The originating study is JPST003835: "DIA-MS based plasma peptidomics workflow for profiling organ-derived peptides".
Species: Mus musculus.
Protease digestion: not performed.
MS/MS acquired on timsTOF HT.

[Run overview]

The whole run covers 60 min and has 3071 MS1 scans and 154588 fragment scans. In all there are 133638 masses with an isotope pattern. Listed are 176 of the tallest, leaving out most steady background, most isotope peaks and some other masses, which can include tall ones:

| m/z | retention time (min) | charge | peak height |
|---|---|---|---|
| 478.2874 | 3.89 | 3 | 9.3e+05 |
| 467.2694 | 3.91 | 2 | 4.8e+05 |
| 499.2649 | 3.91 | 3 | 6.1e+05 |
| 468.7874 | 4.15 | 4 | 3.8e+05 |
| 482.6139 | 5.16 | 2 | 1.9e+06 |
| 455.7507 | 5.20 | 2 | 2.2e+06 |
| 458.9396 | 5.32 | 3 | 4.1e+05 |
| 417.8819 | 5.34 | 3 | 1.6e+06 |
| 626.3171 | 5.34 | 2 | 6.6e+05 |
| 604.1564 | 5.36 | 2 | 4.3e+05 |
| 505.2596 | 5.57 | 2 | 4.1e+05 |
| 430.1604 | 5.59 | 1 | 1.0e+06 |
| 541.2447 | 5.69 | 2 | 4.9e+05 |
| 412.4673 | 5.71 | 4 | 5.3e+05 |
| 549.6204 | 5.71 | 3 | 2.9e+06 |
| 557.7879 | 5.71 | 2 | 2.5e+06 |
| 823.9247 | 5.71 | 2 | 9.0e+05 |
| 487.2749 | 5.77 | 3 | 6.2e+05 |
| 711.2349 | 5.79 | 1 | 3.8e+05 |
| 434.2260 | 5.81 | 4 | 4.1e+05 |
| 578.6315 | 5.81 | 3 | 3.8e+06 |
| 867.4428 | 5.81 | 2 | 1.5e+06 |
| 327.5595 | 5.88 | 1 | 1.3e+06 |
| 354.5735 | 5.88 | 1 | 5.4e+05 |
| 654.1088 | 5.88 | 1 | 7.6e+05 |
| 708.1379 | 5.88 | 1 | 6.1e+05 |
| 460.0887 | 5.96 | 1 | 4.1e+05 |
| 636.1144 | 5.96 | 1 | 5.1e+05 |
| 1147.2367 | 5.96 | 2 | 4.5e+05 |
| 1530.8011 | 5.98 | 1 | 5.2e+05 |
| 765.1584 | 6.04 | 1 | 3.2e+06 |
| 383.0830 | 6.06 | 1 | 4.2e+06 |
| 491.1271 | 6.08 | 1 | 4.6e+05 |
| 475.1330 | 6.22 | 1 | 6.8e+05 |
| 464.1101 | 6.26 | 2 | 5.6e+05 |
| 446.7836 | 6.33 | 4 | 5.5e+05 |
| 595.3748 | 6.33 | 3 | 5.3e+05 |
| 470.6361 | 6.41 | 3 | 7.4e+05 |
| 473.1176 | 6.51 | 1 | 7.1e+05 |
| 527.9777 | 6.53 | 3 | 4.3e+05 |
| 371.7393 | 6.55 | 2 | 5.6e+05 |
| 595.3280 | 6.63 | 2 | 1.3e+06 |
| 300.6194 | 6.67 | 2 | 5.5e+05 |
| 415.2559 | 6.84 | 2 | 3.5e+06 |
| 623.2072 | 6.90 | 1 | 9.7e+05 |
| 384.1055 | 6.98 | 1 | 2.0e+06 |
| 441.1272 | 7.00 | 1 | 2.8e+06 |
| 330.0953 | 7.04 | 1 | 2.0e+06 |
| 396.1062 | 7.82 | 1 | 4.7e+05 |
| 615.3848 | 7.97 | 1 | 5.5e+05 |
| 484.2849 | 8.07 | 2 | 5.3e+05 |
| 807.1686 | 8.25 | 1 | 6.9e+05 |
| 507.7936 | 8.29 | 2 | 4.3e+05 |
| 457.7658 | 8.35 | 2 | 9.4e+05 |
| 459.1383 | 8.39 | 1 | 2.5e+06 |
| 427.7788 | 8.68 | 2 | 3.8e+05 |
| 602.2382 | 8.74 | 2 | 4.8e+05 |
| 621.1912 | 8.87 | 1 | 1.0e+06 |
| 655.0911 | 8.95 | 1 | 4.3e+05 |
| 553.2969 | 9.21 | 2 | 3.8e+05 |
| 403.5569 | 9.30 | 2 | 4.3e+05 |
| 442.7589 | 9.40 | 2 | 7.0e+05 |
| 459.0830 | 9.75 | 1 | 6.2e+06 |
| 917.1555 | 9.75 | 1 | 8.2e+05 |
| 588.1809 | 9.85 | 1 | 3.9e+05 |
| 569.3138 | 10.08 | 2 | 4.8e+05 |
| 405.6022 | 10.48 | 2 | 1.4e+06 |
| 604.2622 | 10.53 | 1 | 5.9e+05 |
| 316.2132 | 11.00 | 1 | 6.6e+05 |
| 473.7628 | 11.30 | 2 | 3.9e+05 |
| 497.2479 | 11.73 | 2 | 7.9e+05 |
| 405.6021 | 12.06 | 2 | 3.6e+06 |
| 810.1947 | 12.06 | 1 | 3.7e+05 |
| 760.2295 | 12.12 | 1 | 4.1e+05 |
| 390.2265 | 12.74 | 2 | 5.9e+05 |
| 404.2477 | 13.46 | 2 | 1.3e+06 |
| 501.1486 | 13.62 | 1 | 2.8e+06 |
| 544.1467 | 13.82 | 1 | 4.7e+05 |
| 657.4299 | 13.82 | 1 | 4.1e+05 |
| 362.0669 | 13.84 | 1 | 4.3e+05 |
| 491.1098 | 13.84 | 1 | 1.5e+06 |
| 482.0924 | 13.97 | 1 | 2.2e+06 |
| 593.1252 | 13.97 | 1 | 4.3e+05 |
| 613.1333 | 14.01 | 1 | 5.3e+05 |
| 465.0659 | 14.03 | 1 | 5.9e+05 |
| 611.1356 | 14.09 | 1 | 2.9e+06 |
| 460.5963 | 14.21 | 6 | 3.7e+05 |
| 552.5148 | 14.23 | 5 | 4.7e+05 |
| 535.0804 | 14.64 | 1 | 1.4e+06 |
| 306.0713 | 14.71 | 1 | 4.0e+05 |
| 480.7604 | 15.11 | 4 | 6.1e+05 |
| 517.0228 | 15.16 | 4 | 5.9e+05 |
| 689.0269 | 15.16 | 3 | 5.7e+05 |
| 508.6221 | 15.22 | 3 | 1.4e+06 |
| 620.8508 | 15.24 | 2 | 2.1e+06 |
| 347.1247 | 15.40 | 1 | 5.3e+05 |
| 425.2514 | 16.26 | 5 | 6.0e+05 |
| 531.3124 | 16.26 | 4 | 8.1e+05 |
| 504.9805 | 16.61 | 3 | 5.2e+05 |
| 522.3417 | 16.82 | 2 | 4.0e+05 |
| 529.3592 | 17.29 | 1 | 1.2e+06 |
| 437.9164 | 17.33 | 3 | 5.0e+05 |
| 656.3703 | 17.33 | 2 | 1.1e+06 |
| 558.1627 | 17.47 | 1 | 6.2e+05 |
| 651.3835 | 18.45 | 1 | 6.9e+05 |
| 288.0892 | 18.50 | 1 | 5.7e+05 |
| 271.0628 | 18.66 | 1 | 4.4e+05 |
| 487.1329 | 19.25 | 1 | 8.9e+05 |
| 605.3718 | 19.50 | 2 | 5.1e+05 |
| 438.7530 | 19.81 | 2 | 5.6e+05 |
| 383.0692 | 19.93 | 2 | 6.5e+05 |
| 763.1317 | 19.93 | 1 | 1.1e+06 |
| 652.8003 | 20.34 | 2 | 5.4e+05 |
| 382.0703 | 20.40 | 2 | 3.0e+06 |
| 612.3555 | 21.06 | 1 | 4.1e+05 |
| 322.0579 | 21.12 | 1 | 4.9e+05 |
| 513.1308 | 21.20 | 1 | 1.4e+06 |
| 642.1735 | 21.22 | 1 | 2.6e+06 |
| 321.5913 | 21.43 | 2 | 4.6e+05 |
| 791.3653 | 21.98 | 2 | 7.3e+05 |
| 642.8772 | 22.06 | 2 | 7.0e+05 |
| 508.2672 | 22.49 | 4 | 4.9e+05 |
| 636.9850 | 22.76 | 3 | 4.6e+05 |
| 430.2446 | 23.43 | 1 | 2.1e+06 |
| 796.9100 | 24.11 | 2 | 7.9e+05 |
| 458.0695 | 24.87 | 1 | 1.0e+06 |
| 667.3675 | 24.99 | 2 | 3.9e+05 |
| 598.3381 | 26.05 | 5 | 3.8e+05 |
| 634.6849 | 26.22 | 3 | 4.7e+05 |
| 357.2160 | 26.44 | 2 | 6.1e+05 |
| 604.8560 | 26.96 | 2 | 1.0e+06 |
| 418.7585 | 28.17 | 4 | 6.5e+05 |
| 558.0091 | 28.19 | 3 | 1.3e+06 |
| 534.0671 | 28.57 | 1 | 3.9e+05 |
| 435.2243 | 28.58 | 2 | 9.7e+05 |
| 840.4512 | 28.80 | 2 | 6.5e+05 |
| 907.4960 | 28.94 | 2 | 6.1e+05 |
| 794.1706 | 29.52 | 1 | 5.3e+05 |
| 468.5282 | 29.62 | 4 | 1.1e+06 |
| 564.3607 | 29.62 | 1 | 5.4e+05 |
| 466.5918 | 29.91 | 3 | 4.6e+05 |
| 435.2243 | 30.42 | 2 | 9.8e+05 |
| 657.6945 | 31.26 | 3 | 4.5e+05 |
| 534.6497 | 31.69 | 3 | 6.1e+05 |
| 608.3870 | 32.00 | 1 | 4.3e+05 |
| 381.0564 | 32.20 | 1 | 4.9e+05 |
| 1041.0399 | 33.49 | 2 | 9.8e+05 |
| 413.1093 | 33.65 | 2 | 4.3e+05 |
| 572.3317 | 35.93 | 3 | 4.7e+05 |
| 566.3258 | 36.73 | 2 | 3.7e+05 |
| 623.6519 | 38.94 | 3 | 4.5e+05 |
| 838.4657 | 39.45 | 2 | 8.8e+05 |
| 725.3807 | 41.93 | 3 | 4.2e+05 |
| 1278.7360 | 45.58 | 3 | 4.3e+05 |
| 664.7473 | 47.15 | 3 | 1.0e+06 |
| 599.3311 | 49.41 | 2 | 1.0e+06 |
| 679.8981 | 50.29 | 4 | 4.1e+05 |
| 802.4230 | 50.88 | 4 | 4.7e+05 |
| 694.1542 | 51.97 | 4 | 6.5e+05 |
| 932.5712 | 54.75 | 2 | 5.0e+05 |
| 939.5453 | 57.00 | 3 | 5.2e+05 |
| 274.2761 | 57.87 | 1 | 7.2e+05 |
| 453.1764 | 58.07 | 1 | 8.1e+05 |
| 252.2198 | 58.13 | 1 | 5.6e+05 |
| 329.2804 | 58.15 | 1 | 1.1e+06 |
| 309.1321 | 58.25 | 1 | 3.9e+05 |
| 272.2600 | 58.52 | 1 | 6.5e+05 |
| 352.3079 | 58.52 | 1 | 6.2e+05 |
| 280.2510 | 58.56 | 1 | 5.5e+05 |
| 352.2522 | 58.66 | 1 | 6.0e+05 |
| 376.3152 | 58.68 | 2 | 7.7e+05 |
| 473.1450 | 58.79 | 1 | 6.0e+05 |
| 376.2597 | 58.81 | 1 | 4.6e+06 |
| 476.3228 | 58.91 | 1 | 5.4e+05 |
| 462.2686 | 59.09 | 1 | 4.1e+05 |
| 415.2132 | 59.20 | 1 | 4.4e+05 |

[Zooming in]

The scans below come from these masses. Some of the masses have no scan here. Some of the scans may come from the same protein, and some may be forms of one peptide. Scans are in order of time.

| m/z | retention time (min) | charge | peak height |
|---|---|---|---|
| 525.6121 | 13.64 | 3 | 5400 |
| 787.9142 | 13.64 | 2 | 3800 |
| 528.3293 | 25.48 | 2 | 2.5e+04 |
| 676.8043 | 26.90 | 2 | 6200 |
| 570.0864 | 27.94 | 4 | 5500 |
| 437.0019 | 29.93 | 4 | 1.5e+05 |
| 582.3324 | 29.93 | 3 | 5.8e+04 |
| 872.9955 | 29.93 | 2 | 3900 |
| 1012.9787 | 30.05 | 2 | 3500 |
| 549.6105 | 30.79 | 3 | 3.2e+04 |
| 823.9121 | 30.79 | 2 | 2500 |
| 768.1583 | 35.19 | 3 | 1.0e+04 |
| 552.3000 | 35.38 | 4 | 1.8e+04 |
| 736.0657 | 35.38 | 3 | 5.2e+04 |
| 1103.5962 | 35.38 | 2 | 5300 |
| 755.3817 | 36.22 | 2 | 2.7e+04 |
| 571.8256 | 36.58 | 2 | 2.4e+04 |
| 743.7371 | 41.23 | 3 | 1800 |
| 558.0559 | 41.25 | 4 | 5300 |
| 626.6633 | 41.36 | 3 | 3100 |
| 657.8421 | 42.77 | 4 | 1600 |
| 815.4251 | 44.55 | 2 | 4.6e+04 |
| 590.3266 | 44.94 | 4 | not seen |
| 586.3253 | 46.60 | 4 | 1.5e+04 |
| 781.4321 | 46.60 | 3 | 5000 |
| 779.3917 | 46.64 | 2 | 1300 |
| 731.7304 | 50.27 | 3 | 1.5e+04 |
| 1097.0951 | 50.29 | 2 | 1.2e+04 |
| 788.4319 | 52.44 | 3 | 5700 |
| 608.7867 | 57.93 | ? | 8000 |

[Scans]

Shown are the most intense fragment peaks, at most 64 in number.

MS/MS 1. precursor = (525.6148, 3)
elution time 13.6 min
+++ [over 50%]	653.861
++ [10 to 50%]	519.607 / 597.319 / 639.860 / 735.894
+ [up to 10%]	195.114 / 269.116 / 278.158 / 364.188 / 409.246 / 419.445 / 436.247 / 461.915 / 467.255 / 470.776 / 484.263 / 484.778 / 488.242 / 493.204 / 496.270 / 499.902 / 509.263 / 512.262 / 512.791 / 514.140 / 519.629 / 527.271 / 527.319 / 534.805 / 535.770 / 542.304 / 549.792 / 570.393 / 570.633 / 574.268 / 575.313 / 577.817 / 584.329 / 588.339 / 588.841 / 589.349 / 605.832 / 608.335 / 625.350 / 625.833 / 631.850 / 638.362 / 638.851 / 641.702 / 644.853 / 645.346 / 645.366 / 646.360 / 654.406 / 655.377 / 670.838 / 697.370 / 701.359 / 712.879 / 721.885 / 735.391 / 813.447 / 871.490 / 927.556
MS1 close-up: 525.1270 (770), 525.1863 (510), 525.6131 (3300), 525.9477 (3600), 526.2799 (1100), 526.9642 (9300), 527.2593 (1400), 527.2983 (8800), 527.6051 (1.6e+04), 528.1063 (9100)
Leading candidate: TTRKTPQGPPEIYS
Confidence in the match: 90%
From: Protein CDV3 (Cdv3, Q4VAA2)
Peak identities: 195.114 -> internal PP; 269.116 -> y2+; 364.188 -> y3-H2O+; 484.263 -> b9++; 519.607 -> precursor-H2O+++; 588.339 -> b5+; 597.319 -> b11++; 644.853 -> b12-H2O++; 645.346 -> b12-NH3++; 653.861 -> b12++; 735.391 -> b13++; 735.894 -> b13++ isotope; 813.447 -> b7+

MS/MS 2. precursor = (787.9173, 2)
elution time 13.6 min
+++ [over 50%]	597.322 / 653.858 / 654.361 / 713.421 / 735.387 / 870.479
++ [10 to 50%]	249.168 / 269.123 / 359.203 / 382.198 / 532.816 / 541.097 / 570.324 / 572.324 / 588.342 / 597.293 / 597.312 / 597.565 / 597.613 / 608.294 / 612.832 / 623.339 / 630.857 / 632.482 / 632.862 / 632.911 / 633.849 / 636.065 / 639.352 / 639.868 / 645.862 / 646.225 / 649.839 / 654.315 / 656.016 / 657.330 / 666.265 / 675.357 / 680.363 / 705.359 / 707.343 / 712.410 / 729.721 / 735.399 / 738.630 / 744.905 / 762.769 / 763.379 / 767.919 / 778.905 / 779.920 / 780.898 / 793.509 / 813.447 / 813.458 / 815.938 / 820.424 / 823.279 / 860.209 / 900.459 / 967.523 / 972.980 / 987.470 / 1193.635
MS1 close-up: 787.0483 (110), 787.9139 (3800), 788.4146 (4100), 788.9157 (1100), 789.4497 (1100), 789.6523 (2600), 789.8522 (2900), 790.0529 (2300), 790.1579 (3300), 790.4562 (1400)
The same neutral mass as scan 1, at another charge and at about the same time. Shared peaks include that scan's b5+, b7+, b11++, b12++ and b13++.
Leading candidate: TTRKTPQGPPEIYS
Confidence in the match: 99%
From: Protein CDV3 (Cdv3, Q4VAA2)
Peak identities: 359.203 -> b3+; 382.198 -> y3+; 570.324 -> b5-H2O+; 588.342 -> b5+; 597.322 -> b11++; 608.294 -> y5+; 653.858 -> b12++; 654.361 -> b12++ isotope; 705.359 -> y6+; 735.387 -> b13++; 778.905 -> precursor-H2O++; 813.458 -> b7+; 870.479 -> b8+; 967.523 -> b9+; 987.470 -> y9+; 1193.635 -> b11+

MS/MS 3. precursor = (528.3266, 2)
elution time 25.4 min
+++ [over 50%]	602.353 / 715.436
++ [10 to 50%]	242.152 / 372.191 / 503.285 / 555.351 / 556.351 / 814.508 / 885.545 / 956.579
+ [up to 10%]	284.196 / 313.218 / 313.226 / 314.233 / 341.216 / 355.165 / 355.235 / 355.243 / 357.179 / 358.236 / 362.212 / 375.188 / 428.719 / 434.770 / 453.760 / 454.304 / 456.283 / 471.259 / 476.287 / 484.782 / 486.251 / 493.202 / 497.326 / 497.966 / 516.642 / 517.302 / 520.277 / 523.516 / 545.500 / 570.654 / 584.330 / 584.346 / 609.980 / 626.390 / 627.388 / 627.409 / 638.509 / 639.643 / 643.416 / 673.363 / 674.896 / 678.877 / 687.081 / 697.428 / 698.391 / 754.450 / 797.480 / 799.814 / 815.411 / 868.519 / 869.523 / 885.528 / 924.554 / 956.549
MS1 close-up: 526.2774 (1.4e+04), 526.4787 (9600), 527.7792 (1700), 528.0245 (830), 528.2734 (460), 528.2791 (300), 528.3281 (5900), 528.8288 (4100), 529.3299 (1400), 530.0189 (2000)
Leading candidate: VAAVIVKDQL
Confidence in the match: 99%
From: Aldehyde dehydrogenase family 3 member A2 (Aldh3a2, P47740)
Peak identities: 242.152 -> b3+; 284.196 -> internal AVI; 313.226 -> a4+; 341.216 -> b4+; 355.235 -> internal AAVI; 357.179 -> y3-H2O+; 372.191 -> internal KDQ; 375.188 -> y3+; 454.304 -> b5+; 456.283 -> internal IVKD; 471.259 -> internal VKDQ; 486.251 -> y4-NH3+; 503.285 -> y4+; 584.346 -> y5-H2O+; 602.353 -> y5+; 697.428 -> y6-H2O+; 715.436 -> y6+; 797.480 -> y7-NH3+; 814.508 -> y7+; 868.519 -> y8-NH3+; 885.545 -> y8+; 924.554 -> b9+; 956.579 -> y9+

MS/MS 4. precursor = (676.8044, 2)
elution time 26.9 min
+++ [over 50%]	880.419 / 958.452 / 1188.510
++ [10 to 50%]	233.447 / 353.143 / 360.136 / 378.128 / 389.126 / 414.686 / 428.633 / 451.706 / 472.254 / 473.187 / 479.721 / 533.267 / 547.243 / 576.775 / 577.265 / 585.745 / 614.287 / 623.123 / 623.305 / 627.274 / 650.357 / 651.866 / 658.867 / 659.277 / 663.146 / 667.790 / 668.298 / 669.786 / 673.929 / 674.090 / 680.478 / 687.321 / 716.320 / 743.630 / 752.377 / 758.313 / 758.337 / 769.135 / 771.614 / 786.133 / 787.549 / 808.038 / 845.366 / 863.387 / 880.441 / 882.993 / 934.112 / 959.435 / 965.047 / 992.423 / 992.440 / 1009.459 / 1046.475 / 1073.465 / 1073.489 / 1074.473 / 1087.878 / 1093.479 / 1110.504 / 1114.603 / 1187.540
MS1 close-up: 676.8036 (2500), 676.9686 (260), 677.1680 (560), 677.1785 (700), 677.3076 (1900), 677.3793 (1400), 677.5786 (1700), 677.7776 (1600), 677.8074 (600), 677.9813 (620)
Leading candidate: [Acetyl]-AETEERSLDNF
Confidence in the match: 99%
From: Protein CDV3 (Cdv3, Q4VAA2)
Peak identities: 378.128 -> y3-NH3+; 472.254 -> internal RSLD; 473.187 -> b4+; 479.721 -> b8++; 547.243 -> y9-NH3++; 577.265 -> y5-H2O+; 585.745 -> b10-NH3++; 667.790 -> precursor-H2O++; 668.298 -> precursor-NH3++; 758.337 -> b6+; 845.366 -> b7+; 863.387 -> y7-NH3+; 880.419 -> y7+; 958.452 -> b8+; 992.440 -> y8-NH3+; 1009.459 -> y8+; 1073.465 -> b9+; 1093.479 -> y9-NH3+; 1110.504 -> y9+; 1187.540 -> b10+

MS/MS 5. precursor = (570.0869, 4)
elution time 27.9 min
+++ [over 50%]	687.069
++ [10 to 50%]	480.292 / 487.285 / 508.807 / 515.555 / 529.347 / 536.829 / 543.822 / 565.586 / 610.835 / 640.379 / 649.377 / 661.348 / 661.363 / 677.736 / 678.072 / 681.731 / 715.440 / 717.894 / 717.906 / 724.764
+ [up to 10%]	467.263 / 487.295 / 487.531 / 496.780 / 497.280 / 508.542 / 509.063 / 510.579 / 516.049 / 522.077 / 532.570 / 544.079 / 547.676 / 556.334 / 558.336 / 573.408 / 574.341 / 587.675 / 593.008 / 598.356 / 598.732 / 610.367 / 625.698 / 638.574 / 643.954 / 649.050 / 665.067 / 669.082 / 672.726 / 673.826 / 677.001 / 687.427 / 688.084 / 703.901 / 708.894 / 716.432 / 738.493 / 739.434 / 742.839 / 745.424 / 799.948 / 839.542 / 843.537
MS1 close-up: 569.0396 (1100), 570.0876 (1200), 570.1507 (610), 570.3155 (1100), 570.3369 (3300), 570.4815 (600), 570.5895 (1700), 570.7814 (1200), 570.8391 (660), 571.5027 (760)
Leading candidate: GHRVALRSDLDTLKGRVALLS
Confidence in the match: 90%
From: Triokinase/FMN cyclase (Tkfc, Q8VC30)
Peak identities: 496.780 -> b9++; 497.280 -> b9++ isotope; 529.347 -> y10++; 565.586 -> precursor-H2O++++; 610.835 -> b11++; 625.698 -> b17+++; 649.377 -> b18+++; 661.348 -> b12++; 687.069 -> b19+++; 708.894 -> b13-H2O++; 715.440 -> y7+; 717.894 -> b13++; 724.764 -> b20+++; 843.537 -> y8+

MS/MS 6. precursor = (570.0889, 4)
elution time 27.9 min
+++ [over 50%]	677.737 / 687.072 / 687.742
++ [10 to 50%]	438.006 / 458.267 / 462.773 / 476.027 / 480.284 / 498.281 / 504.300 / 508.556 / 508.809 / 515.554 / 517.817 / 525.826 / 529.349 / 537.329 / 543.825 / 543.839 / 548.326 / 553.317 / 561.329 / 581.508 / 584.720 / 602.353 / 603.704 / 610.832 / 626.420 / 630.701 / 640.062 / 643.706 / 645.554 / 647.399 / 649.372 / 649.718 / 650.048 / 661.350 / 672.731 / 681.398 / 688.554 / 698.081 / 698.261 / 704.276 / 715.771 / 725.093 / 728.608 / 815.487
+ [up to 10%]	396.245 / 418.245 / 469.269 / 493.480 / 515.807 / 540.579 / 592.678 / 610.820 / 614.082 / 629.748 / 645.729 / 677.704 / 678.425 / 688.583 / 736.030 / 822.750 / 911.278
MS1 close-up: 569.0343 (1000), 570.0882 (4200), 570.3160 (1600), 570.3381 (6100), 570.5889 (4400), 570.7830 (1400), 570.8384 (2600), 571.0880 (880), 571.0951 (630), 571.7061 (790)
Same precursor as scan 5 and at about the same time. Recurring here: that scan's b11++, b12++, b18+++, b19+++ and y10++.
Leading candidate: GHRVALRSDLDTLKGRVALLS
Confidence in the match: 90%
From: Triokinase/FMN cyclase (Tkfc, Q8VC30)
Peak identities: 458.267 -> internal DTLK; 529.349 -> y10++; 553.317 -> b10++; 592.678 -> b16+++; 610.832 -> b11++; 649.372 -> b18+++; 661.350 -> b12++; 687.072 -> b19+++

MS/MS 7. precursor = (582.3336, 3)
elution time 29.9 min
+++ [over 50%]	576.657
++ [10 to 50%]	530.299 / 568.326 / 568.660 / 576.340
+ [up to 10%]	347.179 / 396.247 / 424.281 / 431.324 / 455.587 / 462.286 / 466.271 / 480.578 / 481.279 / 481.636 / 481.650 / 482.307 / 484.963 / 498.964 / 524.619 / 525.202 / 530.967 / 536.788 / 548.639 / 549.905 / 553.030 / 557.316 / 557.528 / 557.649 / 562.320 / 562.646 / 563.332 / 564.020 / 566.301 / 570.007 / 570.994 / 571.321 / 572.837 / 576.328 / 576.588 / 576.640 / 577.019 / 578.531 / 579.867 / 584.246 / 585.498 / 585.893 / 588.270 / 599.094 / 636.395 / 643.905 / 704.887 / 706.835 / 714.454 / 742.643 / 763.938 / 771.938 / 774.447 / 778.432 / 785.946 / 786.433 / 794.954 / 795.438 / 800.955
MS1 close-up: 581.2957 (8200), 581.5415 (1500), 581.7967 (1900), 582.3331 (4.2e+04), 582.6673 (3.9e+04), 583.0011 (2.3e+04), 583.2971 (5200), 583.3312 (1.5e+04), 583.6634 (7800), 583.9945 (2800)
Leading candidate: [Acetyl]-MERQVLRLRQAFR
Confidence in the match: 90%
From: Aldehyde dehydrogenase family 3 member A2 (Aldh3a2, P47740)
Peak identities: 576.328 -> precursor-H2O+++; 576.657 -> precursor-NH3+++; 579.867 -> y9++; 643.905 -> y10++; 785.946 -> b12++

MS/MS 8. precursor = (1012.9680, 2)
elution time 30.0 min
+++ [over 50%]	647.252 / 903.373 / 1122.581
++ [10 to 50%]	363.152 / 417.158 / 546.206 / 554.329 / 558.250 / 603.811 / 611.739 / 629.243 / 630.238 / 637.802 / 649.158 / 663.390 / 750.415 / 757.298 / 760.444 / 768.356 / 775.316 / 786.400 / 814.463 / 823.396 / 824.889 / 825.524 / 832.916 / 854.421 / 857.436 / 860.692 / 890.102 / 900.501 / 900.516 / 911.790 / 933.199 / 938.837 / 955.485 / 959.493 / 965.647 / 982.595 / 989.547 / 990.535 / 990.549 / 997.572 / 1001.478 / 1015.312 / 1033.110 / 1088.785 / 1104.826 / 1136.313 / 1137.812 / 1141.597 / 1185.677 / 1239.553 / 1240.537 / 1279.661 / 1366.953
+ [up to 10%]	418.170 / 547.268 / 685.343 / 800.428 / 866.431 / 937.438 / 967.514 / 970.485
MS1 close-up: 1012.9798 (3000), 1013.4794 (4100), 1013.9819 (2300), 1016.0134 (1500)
Leading candidate: [Acetyl]-SSEAETQQPPAAPAAALSAAD
Confidence in the match: 90%
From: Y-box-binding protein 1 (Ybx1, P62960)
Peak identities: 363.152 -> y4+; 417.158 -> b4+; 546.206 -> b5+; 547.268 -> y6+; 629.243 -> b6-H2O+; 647.252 -> b6+; 757.298 -> b7-H2O+; 775.316 -> b7+; 786.400 -> y9+; 857.436 -> y10+; 903.373 -> b8+; 1122.581 -> y13+; 1239.553 -> b12+

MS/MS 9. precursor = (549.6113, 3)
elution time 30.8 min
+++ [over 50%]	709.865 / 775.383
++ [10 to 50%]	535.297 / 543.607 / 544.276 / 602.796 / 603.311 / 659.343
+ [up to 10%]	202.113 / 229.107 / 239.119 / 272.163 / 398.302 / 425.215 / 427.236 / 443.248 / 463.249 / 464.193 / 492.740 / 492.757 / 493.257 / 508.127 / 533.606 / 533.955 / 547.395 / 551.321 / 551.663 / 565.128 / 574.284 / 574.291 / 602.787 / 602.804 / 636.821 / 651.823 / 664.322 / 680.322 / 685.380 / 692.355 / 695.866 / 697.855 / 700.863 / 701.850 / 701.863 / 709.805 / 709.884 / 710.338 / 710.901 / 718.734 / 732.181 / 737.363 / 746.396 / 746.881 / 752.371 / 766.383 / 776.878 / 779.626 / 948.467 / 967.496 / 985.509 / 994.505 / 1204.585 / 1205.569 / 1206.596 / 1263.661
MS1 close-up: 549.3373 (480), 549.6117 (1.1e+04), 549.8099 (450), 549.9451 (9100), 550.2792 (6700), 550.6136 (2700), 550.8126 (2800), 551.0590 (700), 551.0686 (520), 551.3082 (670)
Leading candidate: PMTLGYWNTRGLTH
Confidence in the match: 99%
From: Glutathione S-transferase Mu 3 (Gstm3, P19639)
Peak identities: 272.163 -> internal TLG; 425.215 -> b4-H2O+; 427.236 -> y4+; 464.193 -> internal YWN; 492.757 -> y8++; 543.607 -> precursor-H2O+++; 574.284 -> y9++; 602.796 -> y10++; 659.343 -> y11++; 700.863 -> y12-H2O++; 709.865 -> y12++; 737.363 -> b13-H2O++; 766.383 -> y13-H2O++; 775.383 -> y13++; 1204.585 -> y10+

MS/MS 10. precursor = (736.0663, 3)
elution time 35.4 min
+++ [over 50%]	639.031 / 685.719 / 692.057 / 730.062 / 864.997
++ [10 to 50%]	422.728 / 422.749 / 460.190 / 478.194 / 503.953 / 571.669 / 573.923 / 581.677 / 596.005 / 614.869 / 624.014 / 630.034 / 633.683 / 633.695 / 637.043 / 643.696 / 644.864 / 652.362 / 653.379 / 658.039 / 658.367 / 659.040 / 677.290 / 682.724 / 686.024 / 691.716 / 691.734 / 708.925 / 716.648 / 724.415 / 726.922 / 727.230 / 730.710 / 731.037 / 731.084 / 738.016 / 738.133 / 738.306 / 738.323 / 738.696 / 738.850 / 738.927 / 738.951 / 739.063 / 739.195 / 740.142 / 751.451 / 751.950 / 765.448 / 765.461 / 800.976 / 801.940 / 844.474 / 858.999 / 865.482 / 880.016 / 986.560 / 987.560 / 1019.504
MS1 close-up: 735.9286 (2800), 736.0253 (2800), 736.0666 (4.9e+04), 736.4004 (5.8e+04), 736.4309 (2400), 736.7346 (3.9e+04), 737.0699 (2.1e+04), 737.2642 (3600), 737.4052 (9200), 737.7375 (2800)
Leading candidate: SSRFLPRPVFTKIAQWGTD
Confidence in the match: 90%
From: Glutathione S-transferase Mu 3 (Gstm3, P19639)
Peak identities: 422.749 -> b7++; 460.190 -> y4-H2O+; 478.194 -> y4+; 644.864 -> b11++; 677.290 -> y6+; 730.062 -> precursor-H2O+++; 765.448 -> b13++; 800.976 -> b14++; 844.474 -> b7+; 864.997 -> b15++; 986.560 -> b17++; 1019.504 -> y9+

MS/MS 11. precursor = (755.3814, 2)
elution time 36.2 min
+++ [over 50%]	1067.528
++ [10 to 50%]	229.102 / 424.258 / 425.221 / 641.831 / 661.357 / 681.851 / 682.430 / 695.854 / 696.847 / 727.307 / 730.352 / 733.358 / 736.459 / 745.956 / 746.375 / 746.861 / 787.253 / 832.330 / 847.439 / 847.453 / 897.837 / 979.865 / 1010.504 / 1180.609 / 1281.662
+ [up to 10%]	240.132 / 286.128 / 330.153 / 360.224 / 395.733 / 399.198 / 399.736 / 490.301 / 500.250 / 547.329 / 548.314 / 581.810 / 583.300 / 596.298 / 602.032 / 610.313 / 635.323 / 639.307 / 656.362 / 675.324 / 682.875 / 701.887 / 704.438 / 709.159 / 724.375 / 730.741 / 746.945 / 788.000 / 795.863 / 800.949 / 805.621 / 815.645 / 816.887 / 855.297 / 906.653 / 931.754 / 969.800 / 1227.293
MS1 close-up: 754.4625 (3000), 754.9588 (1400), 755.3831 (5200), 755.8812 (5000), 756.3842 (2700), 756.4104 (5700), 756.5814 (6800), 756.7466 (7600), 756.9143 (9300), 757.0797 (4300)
Leading candidate: PMTLGYWNTRGLT
Confidence in the match: 99%
From: Glutathione S-transferase Mu 3 (Gstm3, P19639)
Peak identities: 229.102 -> b2+; 330.153 -> b3+; 425.221 -> b4-H2O+; 500.250 -> b5+; 547.329 -> y5+; 581.810 -> y10-H2O++; 639.307 -> b11++; 661.357 -> y6+; 695.854 -> b12++; 746.375 -> precursor-H2O++; 746.861 -> precursor-NH3++; 847.439 -> y7+; 1010.504 -> y8+; 1067.528 -> y9+; 1180.609 -> y10+; 1281.662 -> y11+

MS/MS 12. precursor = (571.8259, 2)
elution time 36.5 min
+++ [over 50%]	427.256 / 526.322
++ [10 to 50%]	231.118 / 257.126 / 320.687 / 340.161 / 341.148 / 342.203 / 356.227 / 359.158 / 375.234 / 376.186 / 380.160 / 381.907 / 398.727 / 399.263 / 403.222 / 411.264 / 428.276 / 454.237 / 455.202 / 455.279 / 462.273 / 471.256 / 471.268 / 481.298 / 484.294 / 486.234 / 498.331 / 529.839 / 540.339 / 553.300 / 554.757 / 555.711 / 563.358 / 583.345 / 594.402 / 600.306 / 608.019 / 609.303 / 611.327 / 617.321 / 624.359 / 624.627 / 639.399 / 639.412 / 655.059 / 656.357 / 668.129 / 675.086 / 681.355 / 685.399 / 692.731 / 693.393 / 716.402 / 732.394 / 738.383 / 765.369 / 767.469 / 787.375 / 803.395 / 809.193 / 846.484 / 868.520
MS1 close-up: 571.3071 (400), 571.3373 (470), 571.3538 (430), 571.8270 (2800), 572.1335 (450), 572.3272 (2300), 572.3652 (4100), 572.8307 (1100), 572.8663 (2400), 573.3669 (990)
Leading candidate: AILEVLQTQGA
Confidence in the match: 99%
From: Triokinase/FMN cyclase (Tkfc, Q8VC30)
Peak identities: 257.126 -> y3-H2O+; 342.203 -> internal LEV; 359.158 -> y4-NH3+; 376.186 -> y4+; 399.263 -> a4+; 427.256 -> b4+; 471.256 -> internal LQTQ; 486.234 -> y5-H2O+; 498.331 -> a5+; 526.322 -> b5+; 600.306 -> y6-NH3+; 617.321 -> y6+; 639.412 -> b6+; 716.402 -> y7+; 767.469 -> b7+; 868.520 -> b8+

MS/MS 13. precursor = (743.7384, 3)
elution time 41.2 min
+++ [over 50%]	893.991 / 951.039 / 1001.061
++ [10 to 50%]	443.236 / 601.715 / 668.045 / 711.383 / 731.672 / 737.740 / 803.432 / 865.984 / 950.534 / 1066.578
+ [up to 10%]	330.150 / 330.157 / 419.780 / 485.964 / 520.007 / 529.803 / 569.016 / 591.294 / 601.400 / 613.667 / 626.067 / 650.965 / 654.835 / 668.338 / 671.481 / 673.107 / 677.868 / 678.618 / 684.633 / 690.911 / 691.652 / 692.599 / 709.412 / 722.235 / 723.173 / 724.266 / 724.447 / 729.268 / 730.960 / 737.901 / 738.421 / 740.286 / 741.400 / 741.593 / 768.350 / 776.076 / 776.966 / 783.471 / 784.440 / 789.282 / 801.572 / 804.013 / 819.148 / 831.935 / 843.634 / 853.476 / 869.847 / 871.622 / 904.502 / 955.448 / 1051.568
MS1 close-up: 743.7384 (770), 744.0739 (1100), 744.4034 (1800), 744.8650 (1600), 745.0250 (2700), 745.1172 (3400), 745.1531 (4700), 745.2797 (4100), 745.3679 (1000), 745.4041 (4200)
Compared with scan 9, the neutral mass is about 582.38 Da heavier. Moved by the same mass, divided by the ion's charge: that scan's y10++ to 893.991 (y15++ here), y11++ to 950.534 (y16++ here), y12++ to 1001.061 (y17++ here), y13++ to 1066.578 (y18++ here).
Leading candidate: PMTLGYWNTRGLTHSIRLL
Confidence in the match: 90%
From: Glutathione S-transferase Mu 3 (Gstm3, P19639)
Peak identities: 330.150 -> b3+; 443.236 -> b4+; 601.400 -> y5+; 690.911 -> y12++; 737.740 -> precursor-H2O+++; 893.991 -> y15++; 950.534 -> y16++; 951.039 -> y16++ isotope; 1001.061 -> y17++; 1066.578 -> y18++

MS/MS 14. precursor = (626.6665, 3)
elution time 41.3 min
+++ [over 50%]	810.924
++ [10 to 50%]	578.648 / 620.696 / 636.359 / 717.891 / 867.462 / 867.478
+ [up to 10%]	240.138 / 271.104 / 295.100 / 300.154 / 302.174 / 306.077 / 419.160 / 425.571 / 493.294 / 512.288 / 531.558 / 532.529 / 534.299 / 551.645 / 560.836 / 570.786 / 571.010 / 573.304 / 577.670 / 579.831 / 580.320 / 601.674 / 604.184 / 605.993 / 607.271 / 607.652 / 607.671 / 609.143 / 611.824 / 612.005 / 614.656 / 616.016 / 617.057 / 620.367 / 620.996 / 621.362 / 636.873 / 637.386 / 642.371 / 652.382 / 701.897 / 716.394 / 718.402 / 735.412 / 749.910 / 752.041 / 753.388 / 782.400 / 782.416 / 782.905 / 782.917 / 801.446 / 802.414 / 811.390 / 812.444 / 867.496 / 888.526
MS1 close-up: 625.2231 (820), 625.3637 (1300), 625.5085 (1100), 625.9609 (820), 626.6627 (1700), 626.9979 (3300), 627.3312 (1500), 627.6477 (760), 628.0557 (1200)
Leading candidate: GSLGEYLFERLTLKHD
Confidence in the match: 90%
From: Ferritin light chain 1 (Ftl1, P29391)
Peak identities: 240.138 -> b3-H2O+; 271.104 -> y2+; 300.154 -> internal LGE; 512.288 -> y4+; 578.648 -> y14+++; 607.271 -> b6+; 620.996 -> precursor-NH3+++; 636.359 -> y10++; 717.891 -> y11++; 782.416 -> y12++; 782.917 -> y12++ isotope; 802.414 -> y13-NH3++; 810.924 -> y13++; 867.462 -> y14++

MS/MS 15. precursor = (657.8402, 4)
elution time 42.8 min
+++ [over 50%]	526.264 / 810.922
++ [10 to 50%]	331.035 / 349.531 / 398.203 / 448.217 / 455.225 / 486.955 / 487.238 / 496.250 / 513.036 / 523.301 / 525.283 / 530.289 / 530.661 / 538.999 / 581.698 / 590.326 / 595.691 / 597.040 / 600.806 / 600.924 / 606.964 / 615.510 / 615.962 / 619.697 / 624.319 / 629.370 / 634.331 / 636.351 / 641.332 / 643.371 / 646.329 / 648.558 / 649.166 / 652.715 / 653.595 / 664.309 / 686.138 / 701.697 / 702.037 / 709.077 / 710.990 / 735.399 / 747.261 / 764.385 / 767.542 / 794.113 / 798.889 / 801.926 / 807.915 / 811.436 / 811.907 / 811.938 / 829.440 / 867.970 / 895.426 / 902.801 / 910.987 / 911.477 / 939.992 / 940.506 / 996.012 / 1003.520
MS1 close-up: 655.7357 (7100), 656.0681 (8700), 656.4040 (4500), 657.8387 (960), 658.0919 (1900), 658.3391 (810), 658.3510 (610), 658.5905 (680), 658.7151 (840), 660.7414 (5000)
Leading candidate: PAQTGAPQGSLGEYLFERLTLKHD
Confidence in the match: 90%
From: Ferritin light chain 1 (Ftl1, P29391)
Peak identities: 398.203 -> b4+; 455.225 -> b5+; 526.264 -> b6+; 636.351 -> y10++; 701.697 -> y18+++; 702.037 -> y18+++ isotope; 801.926 -> y13-H2O++; 810.922 -> y13++; 895.426 -> b10+; 910.987 -> y15++; 1003.520 -> y17++

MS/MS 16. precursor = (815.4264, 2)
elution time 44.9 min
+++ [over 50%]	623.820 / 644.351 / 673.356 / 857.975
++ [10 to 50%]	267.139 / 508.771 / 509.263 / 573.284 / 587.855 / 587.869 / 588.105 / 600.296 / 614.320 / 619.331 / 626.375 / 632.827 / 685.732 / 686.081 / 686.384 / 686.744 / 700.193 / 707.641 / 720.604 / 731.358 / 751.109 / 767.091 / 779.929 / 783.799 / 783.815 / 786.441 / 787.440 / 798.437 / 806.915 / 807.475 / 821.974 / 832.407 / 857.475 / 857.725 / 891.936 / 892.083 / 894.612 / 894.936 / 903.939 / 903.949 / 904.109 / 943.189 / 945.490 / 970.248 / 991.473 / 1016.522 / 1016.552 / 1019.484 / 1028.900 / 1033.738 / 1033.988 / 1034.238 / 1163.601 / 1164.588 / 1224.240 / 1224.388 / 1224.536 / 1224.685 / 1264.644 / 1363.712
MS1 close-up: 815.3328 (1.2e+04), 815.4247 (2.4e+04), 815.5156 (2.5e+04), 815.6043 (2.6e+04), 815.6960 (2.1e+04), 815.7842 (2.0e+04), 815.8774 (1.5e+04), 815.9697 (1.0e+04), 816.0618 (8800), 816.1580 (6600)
Leading candidate: SEDKITGTLAFTVFT
Confidence in the match: 99%
From: Solute carrier family 2, facilitated glucose transporter member 2 (Slc2a2, P14246)
Peak identities: 508.771 -> b10++; 573.284 -> b5+; 614.320 -> y5+; 623.820 -> b12-H2O++; 632.827 -> b12++; 673.356 -> b13-H2O++; 731.358 -> b7+; 798.437 -> y7+; 806.915 -> precursor-NH3++; 832.407 -> b8+; 945.490 -> b9+; 1016.522 -> b10+; 1163.601 -> b11+; 1264.644 -> b12+; 1363.712 -> b13+

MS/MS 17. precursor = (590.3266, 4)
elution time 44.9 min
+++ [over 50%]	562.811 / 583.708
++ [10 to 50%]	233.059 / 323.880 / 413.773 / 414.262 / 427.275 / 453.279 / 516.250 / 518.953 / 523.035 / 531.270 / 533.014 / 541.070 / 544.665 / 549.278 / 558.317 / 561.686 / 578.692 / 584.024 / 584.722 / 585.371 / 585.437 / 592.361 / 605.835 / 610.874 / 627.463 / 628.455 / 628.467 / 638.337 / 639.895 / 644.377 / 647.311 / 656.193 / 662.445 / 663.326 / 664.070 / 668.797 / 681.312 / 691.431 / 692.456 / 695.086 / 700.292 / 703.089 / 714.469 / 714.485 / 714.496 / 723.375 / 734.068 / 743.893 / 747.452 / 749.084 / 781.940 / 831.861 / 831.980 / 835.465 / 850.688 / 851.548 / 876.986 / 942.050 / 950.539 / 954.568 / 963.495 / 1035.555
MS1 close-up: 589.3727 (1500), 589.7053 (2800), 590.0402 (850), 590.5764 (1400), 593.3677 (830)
Leading candidate: PM[Oxidation]TLGYWNTRGLTHSIRLLL
Confidence in the match: 90%
From: Glutathione S-transferase Mu 3 (Gstm3, P19639)
Peak identities: 516.250 -> b5+; 627.463 -> y5+; 639.895 -> y11++; 647.311 -> b11++; 714.485 -> y6+; 747.452 -> y13++; 831.980 -> y14-NH3++; 851.548 -> y7+; 950.539 -> y16++

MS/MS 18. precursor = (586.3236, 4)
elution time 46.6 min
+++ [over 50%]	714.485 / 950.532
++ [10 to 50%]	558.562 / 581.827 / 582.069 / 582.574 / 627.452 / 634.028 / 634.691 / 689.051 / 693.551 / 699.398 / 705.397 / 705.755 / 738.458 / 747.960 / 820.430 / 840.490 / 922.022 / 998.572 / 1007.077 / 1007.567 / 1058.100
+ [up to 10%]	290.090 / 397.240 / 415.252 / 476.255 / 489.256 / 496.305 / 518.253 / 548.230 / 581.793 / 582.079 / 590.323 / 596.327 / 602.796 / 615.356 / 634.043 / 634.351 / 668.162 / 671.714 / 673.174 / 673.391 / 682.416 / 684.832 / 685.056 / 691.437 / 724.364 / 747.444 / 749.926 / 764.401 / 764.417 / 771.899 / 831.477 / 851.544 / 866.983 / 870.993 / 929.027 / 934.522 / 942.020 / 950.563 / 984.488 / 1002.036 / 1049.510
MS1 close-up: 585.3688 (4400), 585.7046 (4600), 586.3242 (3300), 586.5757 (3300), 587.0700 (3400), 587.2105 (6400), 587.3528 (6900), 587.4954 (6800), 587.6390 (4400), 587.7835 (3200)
Relative to scan 17, the neutral mass is about 16.01 Da lighter. Shared peaks include that scan's y5+, y6+, y7+, y13++ and y16++.
Leading candidate: PMTLGYWNTRGLTHSIRLLL
Confidence in the match: 90%
From: Glutathione S-transferase Mu 3 (Gstm3, P19639)
Peak identities: 581.827 -> precursor-H2O++++; 582.069 -> precursor-NH3++++; 582.079 -> precursor-H2O++++ isotope; 627.452 -> y5+; 634.028 -> y16+++; 671.714 -> y17+++; 705.397 -> y18+++; 714.485 -> y6+; 747.444 -> y13++; 831.477 -> y14-H2O++; 840.490 -> y14++; 851.544 -> y7+; 922.022 -> y15++; 942.020 -> y16-NH3++; 950.532 -> y16++; 984.488 -> b17-NH3++; 998.572 -> y17-NH3++; 1007.077 -> y17++

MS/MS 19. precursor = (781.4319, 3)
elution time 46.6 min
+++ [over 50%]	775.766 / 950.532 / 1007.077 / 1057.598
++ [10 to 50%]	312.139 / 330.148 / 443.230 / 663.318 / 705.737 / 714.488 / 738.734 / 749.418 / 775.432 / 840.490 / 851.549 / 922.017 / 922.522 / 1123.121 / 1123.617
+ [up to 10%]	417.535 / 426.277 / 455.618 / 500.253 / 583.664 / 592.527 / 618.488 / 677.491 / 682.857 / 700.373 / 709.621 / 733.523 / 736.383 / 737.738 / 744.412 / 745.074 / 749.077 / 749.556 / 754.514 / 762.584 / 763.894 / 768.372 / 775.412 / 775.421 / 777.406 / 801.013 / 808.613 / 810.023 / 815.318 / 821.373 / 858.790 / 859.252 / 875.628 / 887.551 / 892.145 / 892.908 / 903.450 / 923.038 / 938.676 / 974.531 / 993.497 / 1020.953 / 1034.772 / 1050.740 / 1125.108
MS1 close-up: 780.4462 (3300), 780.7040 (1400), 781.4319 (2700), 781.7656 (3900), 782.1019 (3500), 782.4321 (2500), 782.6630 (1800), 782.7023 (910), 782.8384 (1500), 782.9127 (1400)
The same neutral mass as scan 18, in a different charge state and at about the same time. The peaks in common include scan 18's y6+, y7+, y14++, y15++, y16++ and y17++.
Leading candidate: PMTLGYWNTRGLTHSIRLLL
Confidence in the match: 90%
From: Glutathione S-transferase Mu 3 (Gstm3, P19639)
Peak identities: 312.139 -> b3-H2O+; 330.148 -> b3+; 426.277 -> y7++; 443.230 -> b4+; 500.253 -> b5+; 663.318 -> b6+; 714.488 -> y6+; 749.077 -> y19+++; 749.418 -> y19+++ isotope; 775.432 -> precursor-H2O+++; 775.766 -> precursor-H2O+++ isotope; 840.490 -> y14++; 851.549 -> y7+; 922.017 -> y15++; 922.522 -> y15++ isotope; 950.532 -> y16++; 1007.077 -> y17++; 1057.598 -> y18++; 1123.121 -> y19++; 1123.617 -> y19++ isotope

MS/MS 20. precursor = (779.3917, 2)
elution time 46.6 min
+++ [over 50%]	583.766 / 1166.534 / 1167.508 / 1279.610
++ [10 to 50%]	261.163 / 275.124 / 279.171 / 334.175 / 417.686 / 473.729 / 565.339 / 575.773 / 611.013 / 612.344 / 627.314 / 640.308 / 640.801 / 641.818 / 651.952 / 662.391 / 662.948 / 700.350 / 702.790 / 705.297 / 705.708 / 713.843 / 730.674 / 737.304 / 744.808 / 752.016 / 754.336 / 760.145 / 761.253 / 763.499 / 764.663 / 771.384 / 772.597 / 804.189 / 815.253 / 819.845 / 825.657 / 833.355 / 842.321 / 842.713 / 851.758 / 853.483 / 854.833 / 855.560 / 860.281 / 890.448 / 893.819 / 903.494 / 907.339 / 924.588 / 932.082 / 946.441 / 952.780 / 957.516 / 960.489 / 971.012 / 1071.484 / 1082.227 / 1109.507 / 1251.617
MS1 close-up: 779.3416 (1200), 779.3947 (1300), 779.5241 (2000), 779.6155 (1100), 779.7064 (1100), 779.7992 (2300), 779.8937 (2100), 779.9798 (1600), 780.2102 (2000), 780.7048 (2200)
Leading candidate: ERMGGSSGALYGLFL
Confidence in the match: 99%
From: Triokinase/FMN cyclase (Tkfc, Q8VC30)
Peak identities: 279.171 -> y2+; 334.175 -> internal LYG; 473.729 -> b10++; 583.766 -> b12++; 612.344 -> y5+; 640.308 -> b13++; 705.297 -> b7+; 713.843 -> b14++; 833.355 -> b9+; 853.483 -> y8+; 946.441 -> b10+; 1109.507 -> b11+; 1166.534 -> b12+; 1251.617 -> a13+; 1279.610 -> b13+

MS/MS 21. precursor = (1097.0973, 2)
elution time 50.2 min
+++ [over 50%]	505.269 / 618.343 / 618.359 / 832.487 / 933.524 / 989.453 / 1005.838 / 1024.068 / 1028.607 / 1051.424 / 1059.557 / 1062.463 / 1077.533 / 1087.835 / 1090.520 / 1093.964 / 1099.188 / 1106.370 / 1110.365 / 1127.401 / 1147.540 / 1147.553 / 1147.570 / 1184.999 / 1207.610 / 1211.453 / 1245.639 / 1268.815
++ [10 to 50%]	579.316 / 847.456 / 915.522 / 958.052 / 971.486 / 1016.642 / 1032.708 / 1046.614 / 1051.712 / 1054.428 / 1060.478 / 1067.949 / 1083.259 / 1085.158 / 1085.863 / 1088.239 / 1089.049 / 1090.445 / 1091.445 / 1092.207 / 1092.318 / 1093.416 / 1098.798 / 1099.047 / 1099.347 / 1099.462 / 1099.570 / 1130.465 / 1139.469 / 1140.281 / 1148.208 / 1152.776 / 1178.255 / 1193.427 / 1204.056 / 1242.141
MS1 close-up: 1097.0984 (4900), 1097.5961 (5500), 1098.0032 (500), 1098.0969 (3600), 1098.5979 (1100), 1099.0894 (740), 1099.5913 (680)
Leading candidate: YDLLILTTIPGLNYRHYQ
Confidence in the match: 90%
From: Epididymis-specific alpha-mannosidase (Man2b2, O54782)
Peak identities: 505.269 -> b4+; 618.343 -> b5+; 832.487 -> b7+; 915.522 -> b8-H2O+; 933.524 -> b8+; 958.052 -> y16++; 1024.068 -> b17++; 1028.607 -> b9-H2O+; 1046.614 -> b9+; 1147.570 -> y9+

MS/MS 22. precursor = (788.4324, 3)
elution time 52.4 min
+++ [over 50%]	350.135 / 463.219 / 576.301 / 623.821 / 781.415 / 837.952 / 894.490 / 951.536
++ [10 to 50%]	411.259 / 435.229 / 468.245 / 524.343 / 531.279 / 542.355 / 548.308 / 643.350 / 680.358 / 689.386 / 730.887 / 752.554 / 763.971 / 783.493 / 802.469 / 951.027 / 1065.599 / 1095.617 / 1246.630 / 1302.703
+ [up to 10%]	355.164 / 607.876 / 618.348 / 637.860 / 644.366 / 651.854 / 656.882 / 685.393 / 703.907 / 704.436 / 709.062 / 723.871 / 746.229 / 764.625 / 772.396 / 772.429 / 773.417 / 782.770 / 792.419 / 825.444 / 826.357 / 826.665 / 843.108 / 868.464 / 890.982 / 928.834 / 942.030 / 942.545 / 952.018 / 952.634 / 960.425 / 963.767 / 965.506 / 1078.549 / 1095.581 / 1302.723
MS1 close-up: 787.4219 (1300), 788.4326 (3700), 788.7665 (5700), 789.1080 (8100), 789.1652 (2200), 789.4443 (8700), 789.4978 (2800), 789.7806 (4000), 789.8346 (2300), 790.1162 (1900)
Leading candidate: AYDLLILTTIPGLNYRHYQV
Confidence in the match: 90%
From: Epididymis-specific alpha-mannosidase (Man2b2, O54782)
Peak identities: 350.135 -> b3+; 463.219 -> b4+; 548.308 -> a5+; 576.301 -> b5+; 623.821 -> y10++; 680.358 -> y11++; 689.386 -> b6+; 730.887 -> y12++; 772.396 -> y13-H2O++; 781.415 -> y13++; 802.469 -> b7+; 837.952 -> y14++; 894.490 -> y15++; 942.030 -> y16-H2O++; 951.027 -> y16++; 951.536 -> y16++ isotope; 1246.630 -> y10+

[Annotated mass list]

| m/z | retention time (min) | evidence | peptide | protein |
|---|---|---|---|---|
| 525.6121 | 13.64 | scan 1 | TTRKTPQGPPEIYS | Cdv3 |
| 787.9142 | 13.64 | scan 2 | TTRKTPQGPPEIYS | Cdv3 |
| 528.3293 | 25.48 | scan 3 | VAAVIVKDQL | Aldh3a2 |
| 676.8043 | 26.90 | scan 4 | [Acetyl]-AETEERSLDNF | Cdv3 |
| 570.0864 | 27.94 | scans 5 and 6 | GHRVALRSDLDTLKGRVALLS | Tkfc |
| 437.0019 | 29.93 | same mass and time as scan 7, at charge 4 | [Acetyl]-MERQVLRLRQAFR | Aldh3a2 |
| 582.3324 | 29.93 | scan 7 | [Acetyl]-MERQVLRLRQAFR | Aldh3a2 |
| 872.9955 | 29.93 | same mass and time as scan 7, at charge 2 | [Acetyl]-MERQVLRLRQAFR | Aldh3a2 |
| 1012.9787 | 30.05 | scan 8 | [Acetyl]-SSEAETQQPPAAPAAALSAAD | Ybx1 |
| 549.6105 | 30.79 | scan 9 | PMTLGYWNTRGLTH | Gstm3 |
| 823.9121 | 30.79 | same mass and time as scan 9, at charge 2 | PMTLGYWNTRGLTH | Gstm3 |
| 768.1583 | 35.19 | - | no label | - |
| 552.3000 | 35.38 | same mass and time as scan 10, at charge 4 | SSRFLPRPVFTKIAQWGTD | Gstm3 |
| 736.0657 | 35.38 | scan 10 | SSRFLPRPVFTKIAQWGTD | Gstm3 |
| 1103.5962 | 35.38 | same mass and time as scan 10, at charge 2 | SSRFLPRPVFTKIAQWGTD | Gstm3 |
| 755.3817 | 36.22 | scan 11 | PMTLGYWNTRGLT | Gstm3 |
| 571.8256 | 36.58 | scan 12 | AILEVLQTQGA | Tkfc |
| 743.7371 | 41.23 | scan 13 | PMTLGYWNTRGLTHSIRLL | Gstm3 |
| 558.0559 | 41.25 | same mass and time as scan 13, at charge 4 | PMTLGYWNTRGLTHSIRLL | Gstm3 |
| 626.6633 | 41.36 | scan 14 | GSLGEYLFERLTLKHD | Ftl1 |
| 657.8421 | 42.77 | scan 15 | PAQTGAPQGSLGEYLFERLTLKHD | Ftl1 |
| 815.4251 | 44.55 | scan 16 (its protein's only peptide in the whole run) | SEDKITGTLAFTVFT | Slc2a2 (rests on one peptide) |
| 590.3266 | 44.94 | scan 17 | PM[Oxidation]TLGYWNTRGLTHSIRLLL | Gstm3 |
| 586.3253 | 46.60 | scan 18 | PMTLGYWNTRGLTHSIRLLL | Gstm3 |
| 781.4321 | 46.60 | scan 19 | PMTLGYWNTRGLTHSIRLLL | Gstm3 |
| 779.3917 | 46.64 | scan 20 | ERMGGSSGALYGLFL | Tkfc |
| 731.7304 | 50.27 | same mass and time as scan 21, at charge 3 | YDLLILTTIPGLNYRHYQ | Man2b2 |
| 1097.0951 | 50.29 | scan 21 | YDLLILTTIPGLNYRHYQ | Man2b2 |
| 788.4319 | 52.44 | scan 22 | AYDLLILTTIPGLNYRHYQV | Man2b2 |
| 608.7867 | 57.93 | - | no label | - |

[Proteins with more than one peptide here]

- Scans 1, 2 and 4: 2 peptides of Protein CDV3 (Cdv3, Q4VAA2). These scans cover residues 2-12 and 201-214 of its 281 residues.
- Scans 3 and 7: 2 peptides of Aldehyde dehydrogenase family 3 member A2 (Aldh3a2, P47740). These scans cover residues 1-13 and 475-484 of its 484 residues.
- Scans 5, 6, 12 and 20: 3 peptides of Triokinase/FMN cyclase (Tkfc, Q8VC30). These scans cover residues 33-53, 441-455 and 568-578 of its 578 residues.
- Scans 9, 10, 11, 13, 17, 18 and 19: 5 peptides of Glutathione S-transferase Mu 3 (Gstm3, P19639). These scans cover residues 2-21 and 200-218 of its 218 residues.
- Scans 14 and 15: 2 peptides of Ferritin light chain 1 (Ftl1, P29391). These scans cover residues 160-183 of its 183 residues.
- Scans 21 and 22: 2 peptides of Epididymis-specific alpha-mannosidase (Man2b2, O54782). These scans cover residues 535-554 of its 1018 residues.